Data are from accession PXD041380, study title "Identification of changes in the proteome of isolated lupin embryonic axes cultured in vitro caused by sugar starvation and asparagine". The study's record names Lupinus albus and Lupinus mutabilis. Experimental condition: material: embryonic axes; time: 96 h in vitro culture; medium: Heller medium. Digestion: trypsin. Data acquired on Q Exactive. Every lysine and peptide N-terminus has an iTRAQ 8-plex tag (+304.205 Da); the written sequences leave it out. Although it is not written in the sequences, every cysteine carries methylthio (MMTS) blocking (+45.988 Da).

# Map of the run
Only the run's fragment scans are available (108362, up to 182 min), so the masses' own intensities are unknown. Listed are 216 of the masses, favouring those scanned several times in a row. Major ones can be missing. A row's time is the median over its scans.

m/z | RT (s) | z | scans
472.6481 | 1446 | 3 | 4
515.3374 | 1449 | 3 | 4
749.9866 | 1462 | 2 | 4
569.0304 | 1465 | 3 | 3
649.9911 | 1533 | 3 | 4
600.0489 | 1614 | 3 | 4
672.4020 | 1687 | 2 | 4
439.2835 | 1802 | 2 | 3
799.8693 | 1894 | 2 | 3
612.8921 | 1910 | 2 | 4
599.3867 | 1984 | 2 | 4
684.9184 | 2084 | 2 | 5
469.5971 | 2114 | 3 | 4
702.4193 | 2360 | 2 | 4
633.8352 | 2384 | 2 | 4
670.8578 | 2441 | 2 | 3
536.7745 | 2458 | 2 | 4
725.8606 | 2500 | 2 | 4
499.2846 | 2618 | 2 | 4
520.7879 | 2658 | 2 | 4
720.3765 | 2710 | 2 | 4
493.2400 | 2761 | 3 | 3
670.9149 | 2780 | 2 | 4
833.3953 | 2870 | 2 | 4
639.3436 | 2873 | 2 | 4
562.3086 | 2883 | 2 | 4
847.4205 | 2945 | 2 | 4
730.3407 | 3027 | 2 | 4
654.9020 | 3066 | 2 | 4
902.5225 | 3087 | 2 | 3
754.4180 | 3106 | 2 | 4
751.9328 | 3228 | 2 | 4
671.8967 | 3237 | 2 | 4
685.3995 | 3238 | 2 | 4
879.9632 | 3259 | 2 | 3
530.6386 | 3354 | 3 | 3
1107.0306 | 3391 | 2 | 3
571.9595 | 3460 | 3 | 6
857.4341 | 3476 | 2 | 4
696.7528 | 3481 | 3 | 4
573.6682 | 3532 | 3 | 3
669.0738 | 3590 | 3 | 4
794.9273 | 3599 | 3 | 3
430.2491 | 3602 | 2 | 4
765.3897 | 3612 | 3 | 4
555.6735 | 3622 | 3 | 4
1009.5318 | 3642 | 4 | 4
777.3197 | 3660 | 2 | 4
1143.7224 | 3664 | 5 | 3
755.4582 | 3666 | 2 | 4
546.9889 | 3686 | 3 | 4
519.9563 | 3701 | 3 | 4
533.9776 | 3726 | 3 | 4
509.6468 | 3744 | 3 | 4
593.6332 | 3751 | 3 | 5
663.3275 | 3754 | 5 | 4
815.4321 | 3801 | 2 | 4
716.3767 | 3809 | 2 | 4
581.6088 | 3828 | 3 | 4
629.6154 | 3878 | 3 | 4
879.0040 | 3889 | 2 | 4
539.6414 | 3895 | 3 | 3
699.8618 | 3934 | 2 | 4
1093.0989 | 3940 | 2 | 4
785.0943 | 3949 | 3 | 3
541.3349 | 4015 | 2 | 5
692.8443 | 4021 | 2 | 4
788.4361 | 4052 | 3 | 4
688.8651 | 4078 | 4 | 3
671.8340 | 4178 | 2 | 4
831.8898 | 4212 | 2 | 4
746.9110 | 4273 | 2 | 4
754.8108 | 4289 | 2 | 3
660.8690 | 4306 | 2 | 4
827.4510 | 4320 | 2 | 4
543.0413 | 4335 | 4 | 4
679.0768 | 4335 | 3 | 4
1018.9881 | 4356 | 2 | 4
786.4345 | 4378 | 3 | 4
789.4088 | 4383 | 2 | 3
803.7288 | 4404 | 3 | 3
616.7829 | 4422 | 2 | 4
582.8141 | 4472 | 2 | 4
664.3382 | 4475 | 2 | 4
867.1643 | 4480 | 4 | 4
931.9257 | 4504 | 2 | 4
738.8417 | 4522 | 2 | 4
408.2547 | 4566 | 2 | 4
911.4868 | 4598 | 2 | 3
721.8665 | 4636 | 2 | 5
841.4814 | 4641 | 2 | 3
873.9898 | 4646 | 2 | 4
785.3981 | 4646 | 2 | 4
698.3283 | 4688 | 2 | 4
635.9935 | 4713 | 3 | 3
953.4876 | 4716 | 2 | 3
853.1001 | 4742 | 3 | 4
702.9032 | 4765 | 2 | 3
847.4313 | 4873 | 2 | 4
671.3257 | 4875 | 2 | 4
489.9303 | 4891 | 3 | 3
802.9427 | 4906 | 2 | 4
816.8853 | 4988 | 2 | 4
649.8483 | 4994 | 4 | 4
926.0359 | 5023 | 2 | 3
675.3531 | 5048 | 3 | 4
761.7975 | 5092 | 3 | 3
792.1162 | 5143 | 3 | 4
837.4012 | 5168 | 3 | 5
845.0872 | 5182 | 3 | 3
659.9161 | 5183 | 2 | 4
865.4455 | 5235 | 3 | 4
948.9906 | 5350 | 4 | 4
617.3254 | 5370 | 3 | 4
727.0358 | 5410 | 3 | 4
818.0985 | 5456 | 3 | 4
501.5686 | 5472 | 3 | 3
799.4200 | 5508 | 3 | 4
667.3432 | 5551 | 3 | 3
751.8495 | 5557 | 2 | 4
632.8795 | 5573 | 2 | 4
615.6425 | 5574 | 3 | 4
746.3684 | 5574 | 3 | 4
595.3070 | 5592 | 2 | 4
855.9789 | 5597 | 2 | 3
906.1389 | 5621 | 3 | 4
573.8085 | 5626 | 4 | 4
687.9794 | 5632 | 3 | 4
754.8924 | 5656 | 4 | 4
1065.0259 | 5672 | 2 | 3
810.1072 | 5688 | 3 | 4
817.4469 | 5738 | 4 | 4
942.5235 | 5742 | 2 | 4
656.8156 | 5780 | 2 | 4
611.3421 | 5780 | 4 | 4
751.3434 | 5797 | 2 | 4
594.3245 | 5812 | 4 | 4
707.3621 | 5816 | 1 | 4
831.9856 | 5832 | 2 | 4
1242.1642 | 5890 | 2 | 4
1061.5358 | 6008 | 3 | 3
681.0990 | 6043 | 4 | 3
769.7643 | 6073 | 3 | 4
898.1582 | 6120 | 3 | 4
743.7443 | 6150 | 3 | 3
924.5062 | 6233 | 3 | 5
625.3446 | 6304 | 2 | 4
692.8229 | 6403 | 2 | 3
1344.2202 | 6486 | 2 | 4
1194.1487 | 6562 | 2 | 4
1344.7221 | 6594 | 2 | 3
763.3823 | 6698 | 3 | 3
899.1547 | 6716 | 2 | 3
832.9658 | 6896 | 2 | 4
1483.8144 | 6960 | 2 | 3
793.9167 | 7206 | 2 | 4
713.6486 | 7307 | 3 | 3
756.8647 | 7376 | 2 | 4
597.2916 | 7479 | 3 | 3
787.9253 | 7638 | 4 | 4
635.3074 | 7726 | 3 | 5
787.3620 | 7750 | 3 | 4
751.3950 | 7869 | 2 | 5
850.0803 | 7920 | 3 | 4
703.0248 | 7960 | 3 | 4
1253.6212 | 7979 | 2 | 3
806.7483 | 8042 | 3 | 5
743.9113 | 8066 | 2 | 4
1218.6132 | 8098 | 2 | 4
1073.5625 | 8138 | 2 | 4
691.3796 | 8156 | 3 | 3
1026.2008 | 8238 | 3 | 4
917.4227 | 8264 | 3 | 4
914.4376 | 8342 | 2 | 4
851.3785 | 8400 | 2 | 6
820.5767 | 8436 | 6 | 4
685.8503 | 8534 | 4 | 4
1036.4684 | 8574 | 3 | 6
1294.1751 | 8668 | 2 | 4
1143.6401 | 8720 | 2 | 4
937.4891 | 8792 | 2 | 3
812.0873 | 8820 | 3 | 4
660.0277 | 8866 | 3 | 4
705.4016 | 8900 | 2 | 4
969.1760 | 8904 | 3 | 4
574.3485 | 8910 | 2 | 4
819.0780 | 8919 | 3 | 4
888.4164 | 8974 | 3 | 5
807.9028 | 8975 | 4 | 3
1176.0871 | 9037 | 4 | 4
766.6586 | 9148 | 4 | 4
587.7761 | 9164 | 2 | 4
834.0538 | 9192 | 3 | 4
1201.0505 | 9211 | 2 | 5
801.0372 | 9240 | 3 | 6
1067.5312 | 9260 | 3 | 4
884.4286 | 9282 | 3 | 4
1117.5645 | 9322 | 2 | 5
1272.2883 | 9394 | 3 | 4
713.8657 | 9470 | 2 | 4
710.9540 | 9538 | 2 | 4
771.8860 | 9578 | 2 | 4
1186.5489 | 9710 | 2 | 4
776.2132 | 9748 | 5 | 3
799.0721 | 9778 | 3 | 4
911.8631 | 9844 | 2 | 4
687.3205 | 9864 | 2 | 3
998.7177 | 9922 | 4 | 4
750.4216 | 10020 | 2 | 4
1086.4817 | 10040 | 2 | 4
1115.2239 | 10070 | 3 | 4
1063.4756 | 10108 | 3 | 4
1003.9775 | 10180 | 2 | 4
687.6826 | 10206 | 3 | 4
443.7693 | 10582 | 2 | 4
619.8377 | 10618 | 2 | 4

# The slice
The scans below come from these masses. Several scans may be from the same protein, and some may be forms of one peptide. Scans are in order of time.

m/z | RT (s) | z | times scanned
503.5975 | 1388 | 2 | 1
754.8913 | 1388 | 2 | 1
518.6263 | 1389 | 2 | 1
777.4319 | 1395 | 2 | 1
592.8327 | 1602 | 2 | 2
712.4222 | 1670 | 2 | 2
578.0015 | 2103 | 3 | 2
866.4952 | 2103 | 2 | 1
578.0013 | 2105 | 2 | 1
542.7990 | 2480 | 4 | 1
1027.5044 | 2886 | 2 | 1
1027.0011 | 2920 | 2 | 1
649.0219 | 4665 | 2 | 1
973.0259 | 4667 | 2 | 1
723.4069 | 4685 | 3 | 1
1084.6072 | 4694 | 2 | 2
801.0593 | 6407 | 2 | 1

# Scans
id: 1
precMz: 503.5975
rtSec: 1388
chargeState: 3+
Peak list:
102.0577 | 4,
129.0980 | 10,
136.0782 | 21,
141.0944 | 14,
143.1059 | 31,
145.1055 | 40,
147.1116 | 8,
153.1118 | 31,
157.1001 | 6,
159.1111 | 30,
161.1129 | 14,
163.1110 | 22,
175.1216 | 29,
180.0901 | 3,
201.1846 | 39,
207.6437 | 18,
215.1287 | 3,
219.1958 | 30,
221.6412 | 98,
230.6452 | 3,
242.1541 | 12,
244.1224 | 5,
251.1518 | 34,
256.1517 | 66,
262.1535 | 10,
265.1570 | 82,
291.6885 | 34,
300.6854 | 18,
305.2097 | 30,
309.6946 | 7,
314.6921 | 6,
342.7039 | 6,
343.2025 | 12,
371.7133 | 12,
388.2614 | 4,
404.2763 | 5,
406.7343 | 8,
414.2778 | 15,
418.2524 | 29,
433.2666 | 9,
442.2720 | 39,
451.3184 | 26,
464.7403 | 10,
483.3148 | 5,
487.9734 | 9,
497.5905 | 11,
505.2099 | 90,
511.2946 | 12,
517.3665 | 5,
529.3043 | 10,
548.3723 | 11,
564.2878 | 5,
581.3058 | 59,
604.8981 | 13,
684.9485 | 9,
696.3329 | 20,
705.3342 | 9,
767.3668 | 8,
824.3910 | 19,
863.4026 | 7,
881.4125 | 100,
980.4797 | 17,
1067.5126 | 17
Ion assignments: [(175.1216, "y1"), (581.3058, "y5"), (696.3329, "y6"), (767.3668, "y7"), (824.3910, "y8"), (881.4125, "y9"), (980.4797, "y10"), (1067.5126, "y11"), (442.2720, "b1"), (221.6412, "b1 2+"), (529.3043, "b2"), (265.1570, "b2 2+"), (314.6921, "b3 2+"), (343.2025, "b4 2+"), (371.7133, "b5 2+"), (464.7403, "b7 2+"), (564.2878, "y5-NH3"), (863.4026, "y9-H2O"), (511.2946, "b2-H2O"), (256.1517, "b2-H2O 2+"), (414.2778, "a1"), (497.5905, "parent-H2O 3+"), (136.0782, "imm. Y")]
Peptide: HSVGGADYGSVR [99%]
Protein: Putative L-arabinokinase (Lalb_Chr22g0361171, A0A6A4NQV7, Lupinus albus)

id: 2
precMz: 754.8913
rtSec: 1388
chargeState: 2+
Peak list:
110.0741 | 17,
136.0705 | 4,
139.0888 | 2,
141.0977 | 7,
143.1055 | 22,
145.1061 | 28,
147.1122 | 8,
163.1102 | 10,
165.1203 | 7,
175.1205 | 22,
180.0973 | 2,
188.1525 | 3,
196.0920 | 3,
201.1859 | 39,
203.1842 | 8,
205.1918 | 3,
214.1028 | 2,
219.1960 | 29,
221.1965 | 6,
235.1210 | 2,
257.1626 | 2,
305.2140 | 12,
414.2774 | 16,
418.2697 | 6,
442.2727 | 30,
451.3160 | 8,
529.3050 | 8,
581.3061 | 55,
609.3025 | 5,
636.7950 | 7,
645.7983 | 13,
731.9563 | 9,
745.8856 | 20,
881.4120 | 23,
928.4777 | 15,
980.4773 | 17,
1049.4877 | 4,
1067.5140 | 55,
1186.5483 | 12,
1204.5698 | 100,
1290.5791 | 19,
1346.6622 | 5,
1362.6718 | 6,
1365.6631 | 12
The same neutral mass as scan 1, at another charge and at about the same time. Shared peaks include scan 1's b1, b2, y1, y5, y9, y10 and y11.
Ion assignments: [(175.1205, "y1"), (581.3061, "y5"), (881.4120, "y9"), (980.4773, "y10"), (1067.5140, "y11"), (442.2727, "b1"), (529.3050, "b2"), (928.4777, "b7"), (257.1626, "y2-NH3"), (609.3025, "b10-H2O 2+"), (414.2774, "a1"), (745.8856, "parent-H2O 2+"), (305.2140, "tag ion")]
Peptide: HSVGGADYGSVR [90%]
Protein: Putative L-arabinokinase (Lalb_Chr22g0361171, A0A6A4NQV7, Lupinus albus)

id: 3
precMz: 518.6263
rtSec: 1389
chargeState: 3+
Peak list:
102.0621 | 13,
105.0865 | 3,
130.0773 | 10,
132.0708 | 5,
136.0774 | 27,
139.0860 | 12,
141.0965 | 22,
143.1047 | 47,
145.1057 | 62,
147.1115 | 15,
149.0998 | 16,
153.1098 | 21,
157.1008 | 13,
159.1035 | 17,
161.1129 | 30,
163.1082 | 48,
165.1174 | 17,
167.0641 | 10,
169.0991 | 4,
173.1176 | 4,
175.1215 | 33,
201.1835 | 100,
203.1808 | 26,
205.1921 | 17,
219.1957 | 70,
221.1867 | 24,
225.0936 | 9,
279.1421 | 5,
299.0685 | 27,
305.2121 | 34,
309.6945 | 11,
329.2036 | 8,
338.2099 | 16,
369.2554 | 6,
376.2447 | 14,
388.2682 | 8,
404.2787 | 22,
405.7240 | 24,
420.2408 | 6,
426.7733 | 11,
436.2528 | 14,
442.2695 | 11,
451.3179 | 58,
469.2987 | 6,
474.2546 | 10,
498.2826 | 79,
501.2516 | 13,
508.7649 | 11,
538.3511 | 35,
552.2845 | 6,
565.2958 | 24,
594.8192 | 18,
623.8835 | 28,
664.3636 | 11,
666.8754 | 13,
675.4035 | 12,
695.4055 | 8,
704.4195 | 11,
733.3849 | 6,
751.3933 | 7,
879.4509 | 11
Ion assignments: [(451.3179, "y1"), (538.3511, "y2"), (675.4035, "y3"), (338.2099, "y3 2+"), (436.2528, "b1"), (565.2958, "b2"), (664.3636, "b3"), (751.3933, "b4"), (879.4509, "b5"), (508.7649, "b6 2+"), (552.2845, "b7 2+"), (329.2036, "y3-H2O 2+"), (733.3849, "b4-H2O"), (305.2121, "tag ion")]
Peptide: MEVSQHSK [99%]
Protein: Putative ribosomal protein L37ae (Lalb_Chr09g0329741, A0A6A4Q181, Lupinus albus)

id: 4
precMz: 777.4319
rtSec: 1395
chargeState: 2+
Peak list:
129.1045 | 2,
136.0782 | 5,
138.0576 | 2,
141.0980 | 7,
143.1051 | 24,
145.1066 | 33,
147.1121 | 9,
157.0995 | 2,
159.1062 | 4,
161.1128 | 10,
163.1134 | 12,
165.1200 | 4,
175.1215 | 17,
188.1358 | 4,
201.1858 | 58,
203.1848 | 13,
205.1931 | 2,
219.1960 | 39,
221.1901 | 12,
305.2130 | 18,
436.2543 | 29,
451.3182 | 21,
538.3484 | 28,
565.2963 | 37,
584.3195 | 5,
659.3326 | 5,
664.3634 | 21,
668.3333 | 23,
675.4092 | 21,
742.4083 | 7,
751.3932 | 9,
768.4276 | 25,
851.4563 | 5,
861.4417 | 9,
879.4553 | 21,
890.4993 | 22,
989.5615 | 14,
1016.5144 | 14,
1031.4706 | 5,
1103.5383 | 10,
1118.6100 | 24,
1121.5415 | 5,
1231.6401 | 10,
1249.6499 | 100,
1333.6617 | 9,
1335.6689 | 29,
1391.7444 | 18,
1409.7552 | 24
Same neutral mass as scan 3, in a different charge state and at about the same time. Shared peaks include scan 3's b1, b2, b3, b4, b5, y1, y2 and y3.
Ion assignments: [(451.3182, "y1"), (538.3484, "y2"), (675.4092, "y3"), (890.4993, "y5"), (989.5615, "y6"), (1118.6100, "y7"), (436.2543, "b1"), (565.2963, "b2"), (664.3634, "b3"), (751.3932, "b4"), (879.4553, "b5"), (1016.5144, "b6"), (1103.5383, "b7"), (861.4417, "b5-H2O"), (851.4563, "a5"), (768.4276, "parent-H2O 2+"), (305.2130, "tag ion")]
Peptide: MEVSQHSK [99%]
Protein: Putative ribosomal protein L37ae (Lalb_Chr09g0329741, A0A6A4Q181, Lupinus albus)

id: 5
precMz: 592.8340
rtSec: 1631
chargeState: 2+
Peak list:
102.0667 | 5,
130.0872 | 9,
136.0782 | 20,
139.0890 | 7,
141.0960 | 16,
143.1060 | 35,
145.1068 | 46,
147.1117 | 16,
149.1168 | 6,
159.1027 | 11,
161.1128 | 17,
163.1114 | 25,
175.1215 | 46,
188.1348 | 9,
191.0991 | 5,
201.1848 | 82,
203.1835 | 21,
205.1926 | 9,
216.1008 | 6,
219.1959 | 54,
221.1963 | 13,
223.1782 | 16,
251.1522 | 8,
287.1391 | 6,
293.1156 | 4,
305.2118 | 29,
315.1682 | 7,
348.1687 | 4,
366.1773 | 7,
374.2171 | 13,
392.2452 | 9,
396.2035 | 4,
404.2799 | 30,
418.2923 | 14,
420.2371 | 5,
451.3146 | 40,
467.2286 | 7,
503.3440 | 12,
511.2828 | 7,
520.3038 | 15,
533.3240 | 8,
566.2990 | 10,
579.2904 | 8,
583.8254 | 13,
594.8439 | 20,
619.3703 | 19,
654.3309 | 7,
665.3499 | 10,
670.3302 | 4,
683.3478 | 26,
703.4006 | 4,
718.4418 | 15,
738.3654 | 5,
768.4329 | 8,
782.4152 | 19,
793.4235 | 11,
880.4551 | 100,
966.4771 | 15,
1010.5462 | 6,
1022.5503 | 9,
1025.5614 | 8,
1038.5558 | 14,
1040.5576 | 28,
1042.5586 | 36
Ion assignments: [(175.1215, "y1"), (467.2286, "y3"), (566.2990, "y4"), (665.3499, "y5"), (793.4235, "y6"), (392.2452, "b1"), (520.3038, "b2"), (619.3703, "b3"), (718.4418, "b4"), (1010.5462, "b6"), (287.1391, "y2-NH3"), (583.8254, "parent-H2O 2+"), (136.0782, "imm. Y"), (305.2118, "tag ion")]
Peptide: SQVVYER [99%]
Protein: Large ribosomal subunit protein uL13 (RPL13A, O49885, Lupinus luteus)

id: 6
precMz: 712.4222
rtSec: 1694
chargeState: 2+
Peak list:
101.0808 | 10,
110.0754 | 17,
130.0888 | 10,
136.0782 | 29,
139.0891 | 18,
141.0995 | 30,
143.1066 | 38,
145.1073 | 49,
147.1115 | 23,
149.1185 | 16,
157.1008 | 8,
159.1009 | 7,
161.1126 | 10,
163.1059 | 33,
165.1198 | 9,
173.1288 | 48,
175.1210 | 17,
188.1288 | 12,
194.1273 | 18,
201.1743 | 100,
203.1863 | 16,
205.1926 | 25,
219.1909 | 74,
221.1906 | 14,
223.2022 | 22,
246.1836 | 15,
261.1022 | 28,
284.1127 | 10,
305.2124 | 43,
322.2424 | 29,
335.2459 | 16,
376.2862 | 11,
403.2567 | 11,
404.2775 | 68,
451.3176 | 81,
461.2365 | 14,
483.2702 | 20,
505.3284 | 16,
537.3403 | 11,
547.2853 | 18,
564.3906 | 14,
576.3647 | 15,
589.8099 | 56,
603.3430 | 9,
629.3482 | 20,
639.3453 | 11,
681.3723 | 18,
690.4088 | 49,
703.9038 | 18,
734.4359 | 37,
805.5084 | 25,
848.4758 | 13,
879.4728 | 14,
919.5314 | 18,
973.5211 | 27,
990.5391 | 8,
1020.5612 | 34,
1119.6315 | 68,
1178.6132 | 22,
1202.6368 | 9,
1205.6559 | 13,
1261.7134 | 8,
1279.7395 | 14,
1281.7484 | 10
Ion assignments: [(451.3176, "y1"), (734.4359, "y4"), (848.4758, "y5"), (1020.5612, "y7"), (404.2775, "b1"), (505.3284, "b2"), (576.3647, "b3"), (690.4088, "b4"), (973.5211, "b7"), (376.2862, "a1"), (703.9038, "parent-NH3 2+"), (305.2124, "tag ion")]
Peptide: VTANPADK [99%]
Protein: Ferredoxin-like protein (LLUT_LOCUS20156, A0AAV1XBK9, Lupinus luteus)

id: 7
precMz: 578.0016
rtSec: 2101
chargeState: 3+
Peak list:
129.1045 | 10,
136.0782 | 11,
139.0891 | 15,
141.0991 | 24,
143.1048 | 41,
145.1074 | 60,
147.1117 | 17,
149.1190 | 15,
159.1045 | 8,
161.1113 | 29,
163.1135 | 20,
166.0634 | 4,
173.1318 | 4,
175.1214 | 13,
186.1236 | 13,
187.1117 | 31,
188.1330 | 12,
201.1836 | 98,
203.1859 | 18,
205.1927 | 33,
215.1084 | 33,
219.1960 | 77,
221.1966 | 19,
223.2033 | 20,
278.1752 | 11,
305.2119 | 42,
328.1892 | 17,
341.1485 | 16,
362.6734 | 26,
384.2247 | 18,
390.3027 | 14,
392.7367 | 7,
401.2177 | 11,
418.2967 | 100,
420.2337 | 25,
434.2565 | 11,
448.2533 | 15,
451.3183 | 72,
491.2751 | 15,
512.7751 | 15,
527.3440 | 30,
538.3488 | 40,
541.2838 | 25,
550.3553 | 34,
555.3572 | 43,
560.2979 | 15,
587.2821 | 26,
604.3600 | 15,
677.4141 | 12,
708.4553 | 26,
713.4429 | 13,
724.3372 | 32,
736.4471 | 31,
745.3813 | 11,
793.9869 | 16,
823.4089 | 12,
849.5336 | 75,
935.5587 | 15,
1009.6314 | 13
Ion assignments: [(451.3183, "y1"), (538.3488, "y2"), (708.4553, "y4"), (418.2967, "b1"), (555.3572, "b2"), (384.2247, "b4 2+"), (448.2533, "b5 2+"), (512.7751, "b6 2+"), (541.2838, "b7 2+"), (390.3027, "a1"), (341.1485, "int PDQ"), (305.2119, "tag ion")]
Peptide: LHPDQEGLSK [99%]
Protein: Putative adenosinetriphosphatase (Lalb_Chr18g0061111, A0A6A4P640, Lupinus albus)

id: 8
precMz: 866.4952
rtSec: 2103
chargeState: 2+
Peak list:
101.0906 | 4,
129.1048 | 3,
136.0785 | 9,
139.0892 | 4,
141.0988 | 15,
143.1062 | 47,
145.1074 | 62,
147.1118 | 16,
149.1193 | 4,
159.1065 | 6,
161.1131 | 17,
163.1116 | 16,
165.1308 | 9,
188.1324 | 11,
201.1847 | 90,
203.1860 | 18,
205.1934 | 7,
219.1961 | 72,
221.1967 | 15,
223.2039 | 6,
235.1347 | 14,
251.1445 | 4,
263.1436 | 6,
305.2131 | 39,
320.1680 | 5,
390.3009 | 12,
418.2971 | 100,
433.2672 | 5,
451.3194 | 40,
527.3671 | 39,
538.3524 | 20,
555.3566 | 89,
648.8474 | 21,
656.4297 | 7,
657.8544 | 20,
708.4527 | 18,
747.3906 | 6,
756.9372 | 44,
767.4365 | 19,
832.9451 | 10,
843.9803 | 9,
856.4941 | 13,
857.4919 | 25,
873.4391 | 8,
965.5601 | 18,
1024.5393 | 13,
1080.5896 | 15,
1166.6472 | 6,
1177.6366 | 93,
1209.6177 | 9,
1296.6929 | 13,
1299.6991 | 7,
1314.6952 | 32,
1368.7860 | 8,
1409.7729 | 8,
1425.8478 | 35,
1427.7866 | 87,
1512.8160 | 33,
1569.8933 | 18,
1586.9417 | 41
The same neutral mass as scan 7, in a different charge state and at about the same time. Shared peaks include scan 7's b1, b2, y1, y2 and y4.
Ion assignments: [(451.3194, "y1"), (538.3524, "y2"), (708.4527, "y4"), (965.5601, "y6"), (1080.5896, "y7"), (1177.6366, "y8"), (1314.6952, "y9"), (657.8544, "y9 2+"), (418.2971, "b1"), (555.3566, "b2"), (767.4365, "b4"), (1024.5393, "b6"), (1296.6929, "y9-H2O"), (648.8474, "y9-H2O 2+"), (390.3009, "a1"), (527.3671, "a2"), (857.4919, "parent-H2O 2+"), (305.2131, "tag ion")]
Peptide: LHPDQEGLSK [99%]
Protein: Putative adenosinetriphosphatase (Lalb_Chr18g0061111, A0A6A4P640, Lupinus albus)

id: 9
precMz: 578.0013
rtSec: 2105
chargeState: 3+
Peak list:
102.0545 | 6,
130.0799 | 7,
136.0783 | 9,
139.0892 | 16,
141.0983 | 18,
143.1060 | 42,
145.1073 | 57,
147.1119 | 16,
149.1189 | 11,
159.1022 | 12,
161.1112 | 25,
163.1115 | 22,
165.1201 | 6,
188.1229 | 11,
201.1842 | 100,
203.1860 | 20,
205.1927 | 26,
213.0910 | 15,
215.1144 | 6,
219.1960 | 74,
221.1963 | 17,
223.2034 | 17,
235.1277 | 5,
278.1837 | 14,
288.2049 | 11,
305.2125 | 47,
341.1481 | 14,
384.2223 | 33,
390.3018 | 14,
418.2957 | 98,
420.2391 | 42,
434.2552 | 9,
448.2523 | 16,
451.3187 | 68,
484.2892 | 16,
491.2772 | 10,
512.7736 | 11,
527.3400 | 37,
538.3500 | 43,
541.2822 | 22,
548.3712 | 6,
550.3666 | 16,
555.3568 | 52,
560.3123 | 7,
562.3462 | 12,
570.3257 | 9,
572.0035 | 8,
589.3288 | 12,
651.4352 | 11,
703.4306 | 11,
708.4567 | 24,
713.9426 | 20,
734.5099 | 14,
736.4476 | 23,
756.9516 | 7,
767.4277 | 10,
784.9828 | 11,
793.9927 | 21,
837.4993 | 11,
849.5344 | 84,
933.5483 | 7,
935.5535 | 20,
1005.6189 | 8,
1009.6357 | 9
Same precursor as scan 7 and at about the same time. Recurring here: that scan's b2, b4 2+, b5 2+, b6 2+, b7 2+, y1, y2 and y4.
Ion assignments: [(451.3187, "y1"), (538.3500, "y2"), (651.4352, "y3"), (708.4567, "y4"), (837.4993, "y5"), (589.3288, "y8 2+"), (418.2957, "b1"), (555.3568, "b2"), (278.1837, "b2 2+"), (767.4277, "b4"), (384.2223, "b4 2+"), (448.2523, "b5 2+"), (512.7736, "b6 2+"), (541.2822, "b7 2+"), (390.3018, "a1"), (572.0035, "parent-H2O 3+"), (341.1481, "int PDQ"), (102.0545, "imm. E"), (305.2125, "tag ion")]
Peptide: LHPDQEGLSK [99%]
Protein: Putative adenosinetriphosphatase (Lalb_Chr18g0061111, A0A6A4P640, Lupinus albus)

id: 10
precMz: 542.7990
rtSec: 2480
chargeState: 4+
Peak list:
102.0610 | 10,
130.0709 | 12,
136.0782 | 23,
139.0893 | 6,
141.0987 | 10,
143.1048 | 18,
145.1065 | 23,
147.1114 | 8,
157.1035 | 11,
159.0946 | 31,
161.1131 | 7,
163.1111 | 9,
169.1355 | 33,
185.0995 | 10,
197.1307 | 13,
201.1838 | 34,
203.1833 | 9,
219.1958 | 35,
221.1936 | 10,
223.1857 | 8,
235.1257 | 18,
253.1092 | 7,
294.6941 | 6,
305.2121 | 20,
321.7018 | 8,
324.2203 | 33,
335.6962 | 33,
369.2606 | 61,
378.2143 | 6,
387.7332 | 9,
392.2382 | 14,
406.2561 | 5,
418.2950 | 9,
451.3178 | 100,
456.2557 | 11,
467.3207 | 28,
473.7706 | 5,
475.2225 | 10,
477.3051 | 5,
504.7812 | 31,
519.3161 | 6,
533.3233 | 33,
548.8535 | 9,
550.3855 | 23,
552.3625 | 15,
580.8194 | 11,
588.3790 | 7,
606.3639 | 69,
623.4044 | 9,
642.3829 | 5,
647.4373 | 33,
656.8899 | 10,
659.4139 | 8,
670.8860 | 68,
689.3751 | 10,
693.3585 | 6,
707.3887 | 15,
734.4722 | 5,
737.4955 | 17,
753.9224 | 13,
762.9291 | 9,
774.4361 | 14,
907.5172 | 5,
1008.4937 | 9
Ion assignments: [(451.3178, "y1"), (588.3790, "y2"), (294.6941, "y2 2+"), (659.4139, "y3"), (774.4361, "y4"), (456.2557, "y5 2+"), (504.7812, "y6 2+"), (693.3585, "y9 2+"), (418.2950, "b1"), (533.3233, "b2"), (335.6962, "b3 2+"), (392.2382, "b4 2+"), (473.7706, "b5 2+"), (580.8194, "b7 2+"), (321.7018, "y3-NH3 2+"), (642.3829, "a3"), (475.2225, "int YVDP"), (136.0782, "imm. Y"), (305.2121, "tag ion")]
Peptide: IDHIYVDPHN(+0.98)AHK [99%]
Protein: GDP-mannose 4,6-dehydratase (Lalb_Chr16g0377551, A0A6A5MQV3, Lupinus albus)

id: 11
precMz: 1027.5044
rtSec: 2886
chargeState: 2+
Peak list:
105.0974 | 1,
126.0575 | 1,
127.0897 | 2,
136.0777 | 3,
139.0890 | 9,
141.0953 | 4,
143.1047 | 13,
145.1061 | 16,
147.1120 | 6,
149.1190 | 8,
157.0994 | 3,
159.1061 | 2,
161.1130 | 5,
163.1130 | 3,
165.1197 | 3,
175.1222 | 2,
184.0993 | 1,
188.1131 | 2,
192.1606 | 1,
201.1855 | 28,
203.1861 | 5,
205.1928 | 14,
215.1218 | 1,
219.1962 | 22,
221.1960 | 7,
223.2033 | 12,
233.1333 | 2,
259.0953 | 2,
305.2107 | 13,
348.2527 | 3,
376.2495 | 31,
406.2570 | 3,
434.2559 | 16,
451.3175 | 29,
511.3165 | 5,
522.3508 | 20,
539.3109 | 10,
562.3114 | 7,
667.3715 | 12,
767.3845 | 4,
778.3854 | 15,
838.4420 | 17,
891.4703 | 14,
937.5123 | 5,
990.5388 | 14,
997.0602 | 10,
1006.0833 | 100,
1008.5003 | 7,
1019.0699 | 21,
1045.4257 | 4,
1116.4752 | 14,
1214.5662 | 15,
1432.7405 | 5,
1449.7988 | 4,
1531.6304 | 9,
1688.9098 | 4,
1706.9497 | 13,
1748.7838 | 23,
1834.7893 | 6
Ion assignments: [(451.3175, "y1"), (522.3508, "y2"), (838.4420, "y6"), (937.5123, "y7"), (1214.5662, "y10"), (376.2495, "b1"), (539.3109, "b2"), (667.3715, "b3"), (1045.4257, "b7"), (1116.4752, "b8"), (1531.6304, "b13"), (990.5388, "y8-H2O"), (348.2527, "a1"), (511.3165, "a2"), (136.0777, "imm. Y"), (305.2107, "tag ion")]
Peptide: AYQGDCGAVGGSDAK isolated at M+1 [99%]
Protein: Ferredoxin-like protein (LLUT_LOCUS20156, A0AAV1XBK9, Lupinus luteus)

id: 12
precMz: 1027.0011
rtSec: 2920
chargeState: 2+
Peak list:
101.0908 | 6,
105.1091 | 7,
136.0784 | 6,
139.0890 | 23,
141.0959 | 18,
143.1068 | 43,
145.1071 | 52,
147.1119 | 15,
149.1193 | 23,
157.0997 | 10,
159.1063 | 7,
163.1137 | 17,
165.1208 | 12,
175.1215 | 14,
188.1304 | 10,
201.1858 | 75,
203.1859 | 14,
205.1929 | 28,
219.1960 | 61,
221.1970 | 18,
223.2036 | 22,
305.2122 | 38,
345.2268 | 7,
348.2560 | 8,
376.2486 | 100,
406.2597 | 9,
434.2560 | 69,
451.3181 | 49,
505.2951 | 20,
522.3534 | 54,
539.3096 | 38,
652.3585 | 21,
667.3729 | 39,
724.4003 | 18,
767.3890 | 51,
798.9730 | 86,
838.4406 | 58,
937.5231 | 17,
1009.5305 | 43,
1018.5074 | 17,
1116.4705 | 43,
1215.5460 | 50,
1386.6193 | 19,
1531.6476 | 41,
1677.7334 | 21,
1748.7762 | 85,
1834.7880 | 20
Ion assignments: [(451.3181, "y1"), (522.3534, "y2"), (838.4406, "y6"), (937.5231, "y7"), (1386.6193, "y12"), (1677.7334, "y14"), (376.2486, "b1"), (539.3096, "b2"), (667.3729, "b3"), (724.4003, "b4"), (1116.4705, "b8"), (1215.5460, "b9"), (1531.6476, "b13"), (348.2560, "a1"), (1018.5074, "parent-NH3 2+"), (136.0784, "imm. Y"), (305.2122, "tag ion")]
Peptide: AYQGDCGAVGGSDAK [99%]
Protein: Ferredoxin-like protein (LLUT_LOCUS20156, A0AAV1XBK9, Lupinus luteus)

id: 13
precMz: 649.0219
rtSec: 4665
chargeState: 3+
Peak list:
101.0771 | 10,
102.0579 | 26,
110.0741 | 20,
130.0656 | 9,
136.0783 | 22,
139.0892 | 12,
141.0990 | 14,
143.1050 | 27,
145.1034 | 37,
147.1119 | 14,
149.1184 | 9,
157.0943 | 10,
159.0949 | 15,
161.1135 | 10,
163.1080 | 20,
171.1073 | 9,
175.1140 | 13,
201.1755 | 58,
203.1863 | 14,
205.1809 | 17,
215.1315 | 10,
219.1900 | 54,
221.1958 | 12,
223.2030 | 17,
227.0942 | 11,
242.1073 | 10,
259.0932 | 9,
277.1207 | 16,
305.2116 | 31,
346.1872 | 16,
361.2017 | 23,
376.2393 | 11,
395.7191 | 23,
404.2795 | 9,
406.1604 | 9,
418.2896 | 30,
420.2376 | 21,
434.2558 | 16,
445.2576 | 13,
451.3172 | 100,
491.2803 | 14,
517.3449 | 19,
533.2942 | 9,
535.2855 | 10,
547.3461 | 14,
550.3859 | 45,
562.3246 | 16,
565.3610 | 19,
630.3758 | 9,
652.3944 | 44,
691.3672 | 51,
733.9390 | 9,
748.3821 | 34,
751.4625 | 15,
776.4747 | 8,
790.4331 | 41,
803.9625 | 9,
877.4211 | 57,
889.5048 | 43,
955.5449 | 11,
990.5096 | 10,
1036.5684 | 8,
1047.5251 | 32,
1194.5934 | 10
Ion assignments: [(451.3172, "y1"), (565.3610, "y2"), (652.3944, "y3"), (751.4625, "y4"), (376.2393, "y4 2+"), (955.5449, "y6"), (420.2376, "b1"), (748.3821, "b5"), (877.4211, "b6"), (990.5096, "b7"), (1047.5251, "b8"), (1194.5934, "b9"), (305.2116, "tag ion")]
Peptide: N(+0.98)GDGVEIGFVSNK [98%]
Protein: Uncharacterized protein (LLUT_LOCUS19806, A0AAV1XAY2, Lupinus luteus)

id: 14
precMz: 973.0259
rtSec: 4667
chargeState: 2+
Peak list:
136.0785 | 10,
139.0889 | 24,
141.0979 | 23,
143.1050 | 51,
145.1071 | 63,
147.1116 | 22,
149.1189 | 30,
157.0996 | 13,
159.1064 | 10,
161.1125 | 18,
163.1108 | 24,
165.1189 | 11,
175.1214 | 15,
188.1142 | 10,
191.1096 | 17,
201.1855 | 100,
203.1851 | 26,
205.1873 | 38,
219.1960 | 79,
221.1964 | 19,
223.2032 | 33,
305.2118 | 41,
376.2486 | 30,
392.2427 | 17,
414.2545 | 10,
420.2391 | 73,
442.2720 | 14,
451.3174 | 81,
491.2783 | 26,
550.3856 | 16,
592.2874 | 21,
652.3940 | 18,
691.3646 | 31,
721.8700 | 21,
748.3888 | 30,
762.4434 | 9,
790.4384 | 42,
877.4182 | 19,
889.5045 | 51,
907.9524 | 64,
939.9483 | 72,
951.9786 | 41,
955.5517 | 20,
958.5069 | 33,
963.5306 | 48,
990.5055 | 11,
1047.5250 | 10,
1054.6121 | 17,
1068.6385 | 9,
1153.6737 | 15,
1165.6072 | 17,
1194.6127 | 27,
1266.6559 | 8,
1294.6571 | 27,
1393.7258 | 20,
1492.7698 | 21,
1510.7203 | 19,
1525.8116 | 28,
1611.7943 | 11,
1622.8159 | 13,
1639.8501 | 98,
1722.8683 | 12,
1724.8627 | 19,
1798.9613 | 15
The same neutral mass as scan 13, at another charge and at about the same time. The peaks in common include that scan's b1, b6, b7, b8, y1, y3 and y6.
Ion assignments: [(451.3174, "y1"), (652.3940, "y3"), (955.5517, "y6"), (1068.6385, "y7"), (1525.8116, "y12"), (420.2391, "b1"), (592.2874, "b3"), (877.4182, "b6"), (990.5055, "b7"), (1047.5250, "b8"), (392.2427, "a1"), (305.2118, "tag ion")]
Peptide: N(+0.98)GDGVEIGFVSNK [99%]
Protein: Uncharacterized protein (LLUT_LOCUS19806, A0AAV1XAY2, Lupinus luteus)

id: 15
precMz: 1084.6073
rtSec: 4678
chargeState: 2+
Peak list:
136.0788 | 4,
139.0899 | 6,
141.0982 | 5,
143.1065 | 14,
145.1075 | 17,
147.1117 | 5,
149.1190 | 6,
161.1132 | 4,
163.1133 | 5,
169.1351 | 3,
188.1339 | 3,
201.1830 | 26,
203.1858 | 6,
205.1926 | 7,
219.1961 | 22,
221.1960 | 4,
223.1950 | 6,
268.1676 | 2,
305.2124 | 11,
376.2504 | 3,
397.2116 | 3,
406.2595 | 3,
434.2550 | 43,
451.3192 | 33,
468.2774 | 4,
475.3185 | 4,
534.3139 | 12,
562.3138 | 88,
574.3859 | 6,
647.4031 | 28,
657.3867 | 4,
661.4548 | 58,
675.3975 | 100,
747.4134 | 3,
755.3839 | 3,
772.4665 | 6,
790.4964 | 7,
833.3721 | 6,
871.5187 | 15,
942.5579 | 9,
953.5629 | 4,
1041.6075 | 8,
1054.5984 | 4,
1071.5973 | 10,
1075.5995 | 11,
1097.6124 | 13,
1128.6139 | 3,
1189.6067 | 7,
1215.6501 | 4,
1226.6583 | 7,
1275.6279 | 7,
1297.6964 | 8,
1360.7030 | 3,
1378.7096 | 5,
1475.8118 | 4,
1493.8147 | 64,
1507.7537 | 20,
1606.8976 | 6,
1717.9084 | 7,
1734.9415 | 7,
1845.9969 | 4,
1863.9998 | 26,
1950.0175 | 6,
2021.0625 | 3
Ion assignments: [(451.3192, "y1"), (661.4548, "y3"), (790.4964, "y4"), (953.5629, "y5"), (1097.6124, "y7"), (1226.6583, "y8"), (1297.6964, "y9"), (1493.8147, "y11"), (747.4134, "y11 2+"), (1606.8976, "y12"), (1734.9415, "y13"), (434.2550, "b1"), (562.3138, "b2"), (675.3975, "b3"), (871.5187, "b5"), (942.5579, "b6"), (1071.5973, "b7"), (1128.6139, "b8"), (1215.6501, "b9"), (1378.7096, "b10"), (1507.7537, "b11"), (1717.9084, "b13"), (1475.8118, "y11-H2O"), (657.3867, "b3-H2O"), (1360.7030, "b10-H2O"), (406.2595, "a1"), (534.3139, "a2"), (647.4031, "a3"), (1075.5995, "parent-H2O 2+"), (268.1676, "int PVA"), (305.2124, "tag ion")]
Peptide: EQIPVAEGSYEPLK [99%]
Protein: Inosine nucleosidase (Lalb_Chr01g0018241, A0A6A5PP01, Lupinus albus)

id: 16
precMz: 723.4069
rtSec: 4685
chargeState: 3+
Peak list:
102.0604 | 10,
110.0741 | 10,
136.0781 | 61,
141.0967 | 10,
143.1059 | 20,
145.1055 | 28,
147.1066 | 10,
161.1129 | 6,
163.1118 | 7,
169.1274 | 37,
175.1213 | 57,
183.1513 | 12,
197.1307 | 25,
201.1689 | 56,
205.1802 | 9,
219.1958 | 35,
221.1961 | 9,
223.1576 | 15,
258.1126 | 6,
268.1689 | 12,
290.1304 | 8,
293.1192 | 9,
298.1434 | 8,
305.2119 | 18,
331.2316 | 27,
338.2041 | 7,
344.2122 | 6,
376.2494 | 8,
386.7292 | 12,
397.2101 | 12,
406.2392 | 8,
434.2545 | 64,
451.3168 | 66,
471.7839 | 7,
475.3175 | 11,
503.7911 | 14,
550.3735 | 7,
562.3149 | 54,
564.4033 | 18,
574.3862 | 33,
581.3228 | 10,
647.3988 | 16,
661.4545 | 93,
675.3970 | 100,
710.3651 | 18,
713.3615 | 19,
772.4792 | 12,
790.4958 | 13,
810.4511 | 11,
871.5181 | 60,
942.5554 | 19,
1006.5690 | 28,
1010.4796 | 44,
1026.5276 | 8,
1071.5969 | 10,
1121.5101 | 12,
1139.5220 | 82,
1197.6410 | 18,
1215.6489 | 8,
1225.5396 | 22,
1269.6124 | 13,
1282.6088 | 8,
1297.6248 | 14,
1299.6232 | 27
Same neutral mass as scan 15, at another charge and at about the same time. Recurring here: scan 15's b3, b5, b6, b7, b9, y1, y3 and y4.
Ion assignments: [(451.3168, "y1"), (564.4033, "y2"), (661.4545, "y3"), (331.2316, "y3 2+"), (790.4958, "y4"), (434.2545, "b1"), (562.3149, "b2"), (675.3970, "b3"), (871.5181, "b5"), (942.5554, "b6"), (1071.5969, "b7"), (1215.6489, "b9"), (772.4792, "y4-H2O"), (1197.6410, "b9-H2O"), (647.3988, "a3"), (397.2101, "int PVAE"), (136.0781, "imm. Y"), (305.2119, "tag ion")]
Peptide: EQIPVAEGSYEPLK [99%]
Protein: Inosine nucleosidase (Lalb_Chr01g0018241, A0A6A5PP01, Lupinus albus)

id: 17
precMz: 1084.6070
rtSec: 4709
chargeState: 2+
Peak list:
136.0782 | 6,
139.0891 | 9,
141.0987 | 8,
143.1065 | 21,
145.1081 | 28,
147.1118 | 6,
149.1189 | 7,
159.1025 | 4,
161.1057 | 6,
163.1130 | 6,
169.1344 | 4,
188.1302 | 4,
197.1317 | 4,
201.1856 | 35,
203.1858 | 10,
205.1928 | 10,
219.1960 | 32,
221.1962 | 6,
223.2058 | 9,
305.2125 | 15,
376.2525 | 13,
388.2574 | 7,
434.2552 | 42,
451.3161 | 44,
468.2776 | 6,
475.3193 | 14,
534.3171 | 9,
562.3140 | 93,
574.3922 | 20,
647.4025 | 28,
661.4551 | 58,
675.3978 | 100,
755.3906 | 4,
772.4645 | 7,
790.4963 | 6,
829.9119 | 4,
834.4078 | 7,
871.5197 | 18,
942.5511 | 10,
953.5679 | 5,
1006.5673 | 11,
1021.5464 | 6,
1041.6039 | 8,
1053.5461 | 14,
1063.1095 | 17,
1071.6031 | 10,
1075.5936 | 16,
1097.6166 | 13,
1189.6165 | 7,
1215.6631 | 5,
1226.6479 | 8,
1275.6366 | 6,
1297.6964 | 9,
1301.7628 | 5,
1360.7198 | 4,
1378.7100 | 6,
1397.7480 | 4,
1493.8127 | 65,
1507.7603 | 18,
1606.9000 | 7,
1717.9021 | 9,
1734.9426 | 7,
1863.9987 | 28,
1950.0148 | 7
The same neutral mass as scan 16, at another charge and at about the same time. Shared peaks include scan 16's b3, b5, b6, b7, b9, y1, y3 and y4.
Ion assignments: [(451.3161, "y1"), (661.4551, "y3"), (790.4963, "y4"), (953.5679, "y5"), (1097.6166, "y7"), (1226.6479, "y8"), (1297.6964, "y9"), (1493.8127, "y11"), (1606.9000, "y12"), (1734.9426, "y13"), (434.2552, "b1"), (562.3140, "b2"), (675.3978, "b3"), (871.5197, "b5"), (942.5511, "b6"), (1071.6031, "b7"), (1215.6631, "b9"), (1378.7100, "b10"), (1507.7603, "b11"), (1717.9021, "b13"), (1360.7198, "b10-H2O"), (534.3171, "a2"), (647.4025, "a3"), (1075.5936, "parent-H2O 2+"), (136.0782, "imm. Y"), (305.2125, "tag ion")]
Peptide: EQIPVAEGSYEPLK [99%]
Protein: Inosine nucleosidase (Lalb_Chr01g0018241, A0A6A5PP01, Lupinus albus)

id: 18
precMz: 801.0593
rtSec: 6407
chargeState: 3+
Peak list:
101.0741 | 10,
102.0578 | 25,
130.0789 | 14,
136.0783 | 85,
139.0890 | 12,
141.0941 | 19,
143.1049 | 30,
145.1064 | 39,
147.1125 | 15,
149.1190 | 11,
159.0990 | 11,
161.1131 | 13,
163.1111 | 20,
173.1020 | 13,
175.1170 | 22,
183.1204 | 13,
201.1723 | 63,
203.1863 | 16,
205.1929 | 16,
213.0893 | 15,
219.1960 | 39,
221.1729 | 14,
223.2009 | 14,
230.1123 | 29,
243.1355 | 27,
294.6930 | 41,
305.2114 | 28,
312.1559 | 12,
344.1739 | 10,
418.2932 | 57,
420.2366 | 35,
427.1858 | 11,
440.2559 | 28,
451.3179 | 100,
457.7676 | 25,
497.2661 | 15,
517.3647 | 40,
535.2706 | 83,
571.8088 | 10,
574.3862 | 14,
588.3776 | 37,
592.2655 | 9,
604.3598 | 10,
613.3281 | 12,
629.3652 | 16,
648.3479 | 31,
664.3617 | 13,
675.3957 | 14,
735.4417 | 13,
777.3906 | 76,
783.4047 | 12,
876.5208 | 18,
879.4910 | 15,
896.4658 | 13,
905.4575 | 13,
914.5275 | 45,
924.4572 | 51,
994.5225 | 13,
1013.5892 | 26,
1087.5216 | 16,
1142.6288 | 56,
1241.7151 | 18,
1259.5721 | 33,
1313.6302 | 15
Ion assignments: no assignments
Peptide: unidentified

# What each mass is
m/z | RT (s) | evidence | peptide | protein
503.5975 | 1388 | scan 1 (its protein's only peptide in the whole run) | HSVGGADYGSVR | Putative L-arabinokinase (A0A6A4NQV7) (rests on one peptide)
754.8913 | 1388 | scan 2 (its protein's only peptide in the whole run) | HSVGGADYGSVR | Putative L-arabinokinase (A0A6A4NQV7) (rests on one peptide)
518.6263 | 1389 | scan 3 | MEVSQHSK | Putative ribosomal protein L37ae (A0A6A4Q181)
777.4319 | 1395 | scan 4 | MEVSQHSK | Putative ribosomal protein L37ae (A0A6A4Q181)
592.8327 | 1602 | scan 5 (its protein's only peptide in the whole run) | SQVVYER | RPL13A (rests on one peptide)
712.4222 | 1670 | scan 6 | VTANPADK | Ferredoxin-like protein (A0AAV1XBK9)
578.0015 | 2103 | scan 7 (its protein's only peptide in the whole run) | LHPDQEGLSK | Putative adenosinetriphosphatase (A0A6A4P640) (rests on one peptide)
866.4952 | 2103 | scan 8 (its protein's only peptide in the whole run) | LHPDQEGLSK | Putative adenosinetriphosphatase (A0A6A4P640) (rests on one peptide)
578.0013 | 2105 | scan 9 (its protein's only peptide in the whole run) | LHPDQEGLSK | Putative adenosinetriphosphatase (A0A6A4P640) (rests on one peptide)
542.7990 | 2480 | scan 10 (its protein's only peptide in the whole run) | IDHIYVDPHN(+0.98)AHK | GDP-mannose 4,6-dehydratase (A0A6A5MQV3) (rests on one peptide)
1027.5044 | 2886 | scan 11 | AYQGDCGAVGGSDAK isolated at M+1 | Ferredoxin-like protein (A0AAV1XBK9)
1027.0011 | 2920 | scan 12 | AYQGDCGAVGGSDAK | Ferredoxin-like protein (A0AAV1XBK9)
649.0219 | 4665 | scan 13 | N(+0.98)GDGVEIGFVSNK | Uncharacterized protein (A0AAV1XAY2)
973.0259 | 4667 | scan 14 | N(+0.98)GDGVEIGFVSNK | Uncharacterized protein (A0AAV1XAY2)
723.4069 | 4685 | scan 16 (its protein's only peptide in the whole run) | EQIPVAEGSYEPLK | Inosine nucleosidase (A0A6A5PP01) (rests on one peptide)
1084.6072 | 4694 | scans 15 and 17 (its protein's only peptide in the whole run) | EQIPVAEGSYEPLK | Inosine nucleosidase (A0A6A5PP01) (rests on one peptide)
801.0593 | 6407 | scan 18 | unknown | -

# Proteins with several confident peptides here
- Scans 6, 11 and 12: 2 peptides of Ferredoxin-like protein (LLUT_LOCUS20156, A0AAV1XBK9, Lupinus luteus). These scans cover residues 28-35 and 68-82 of its 226 residues.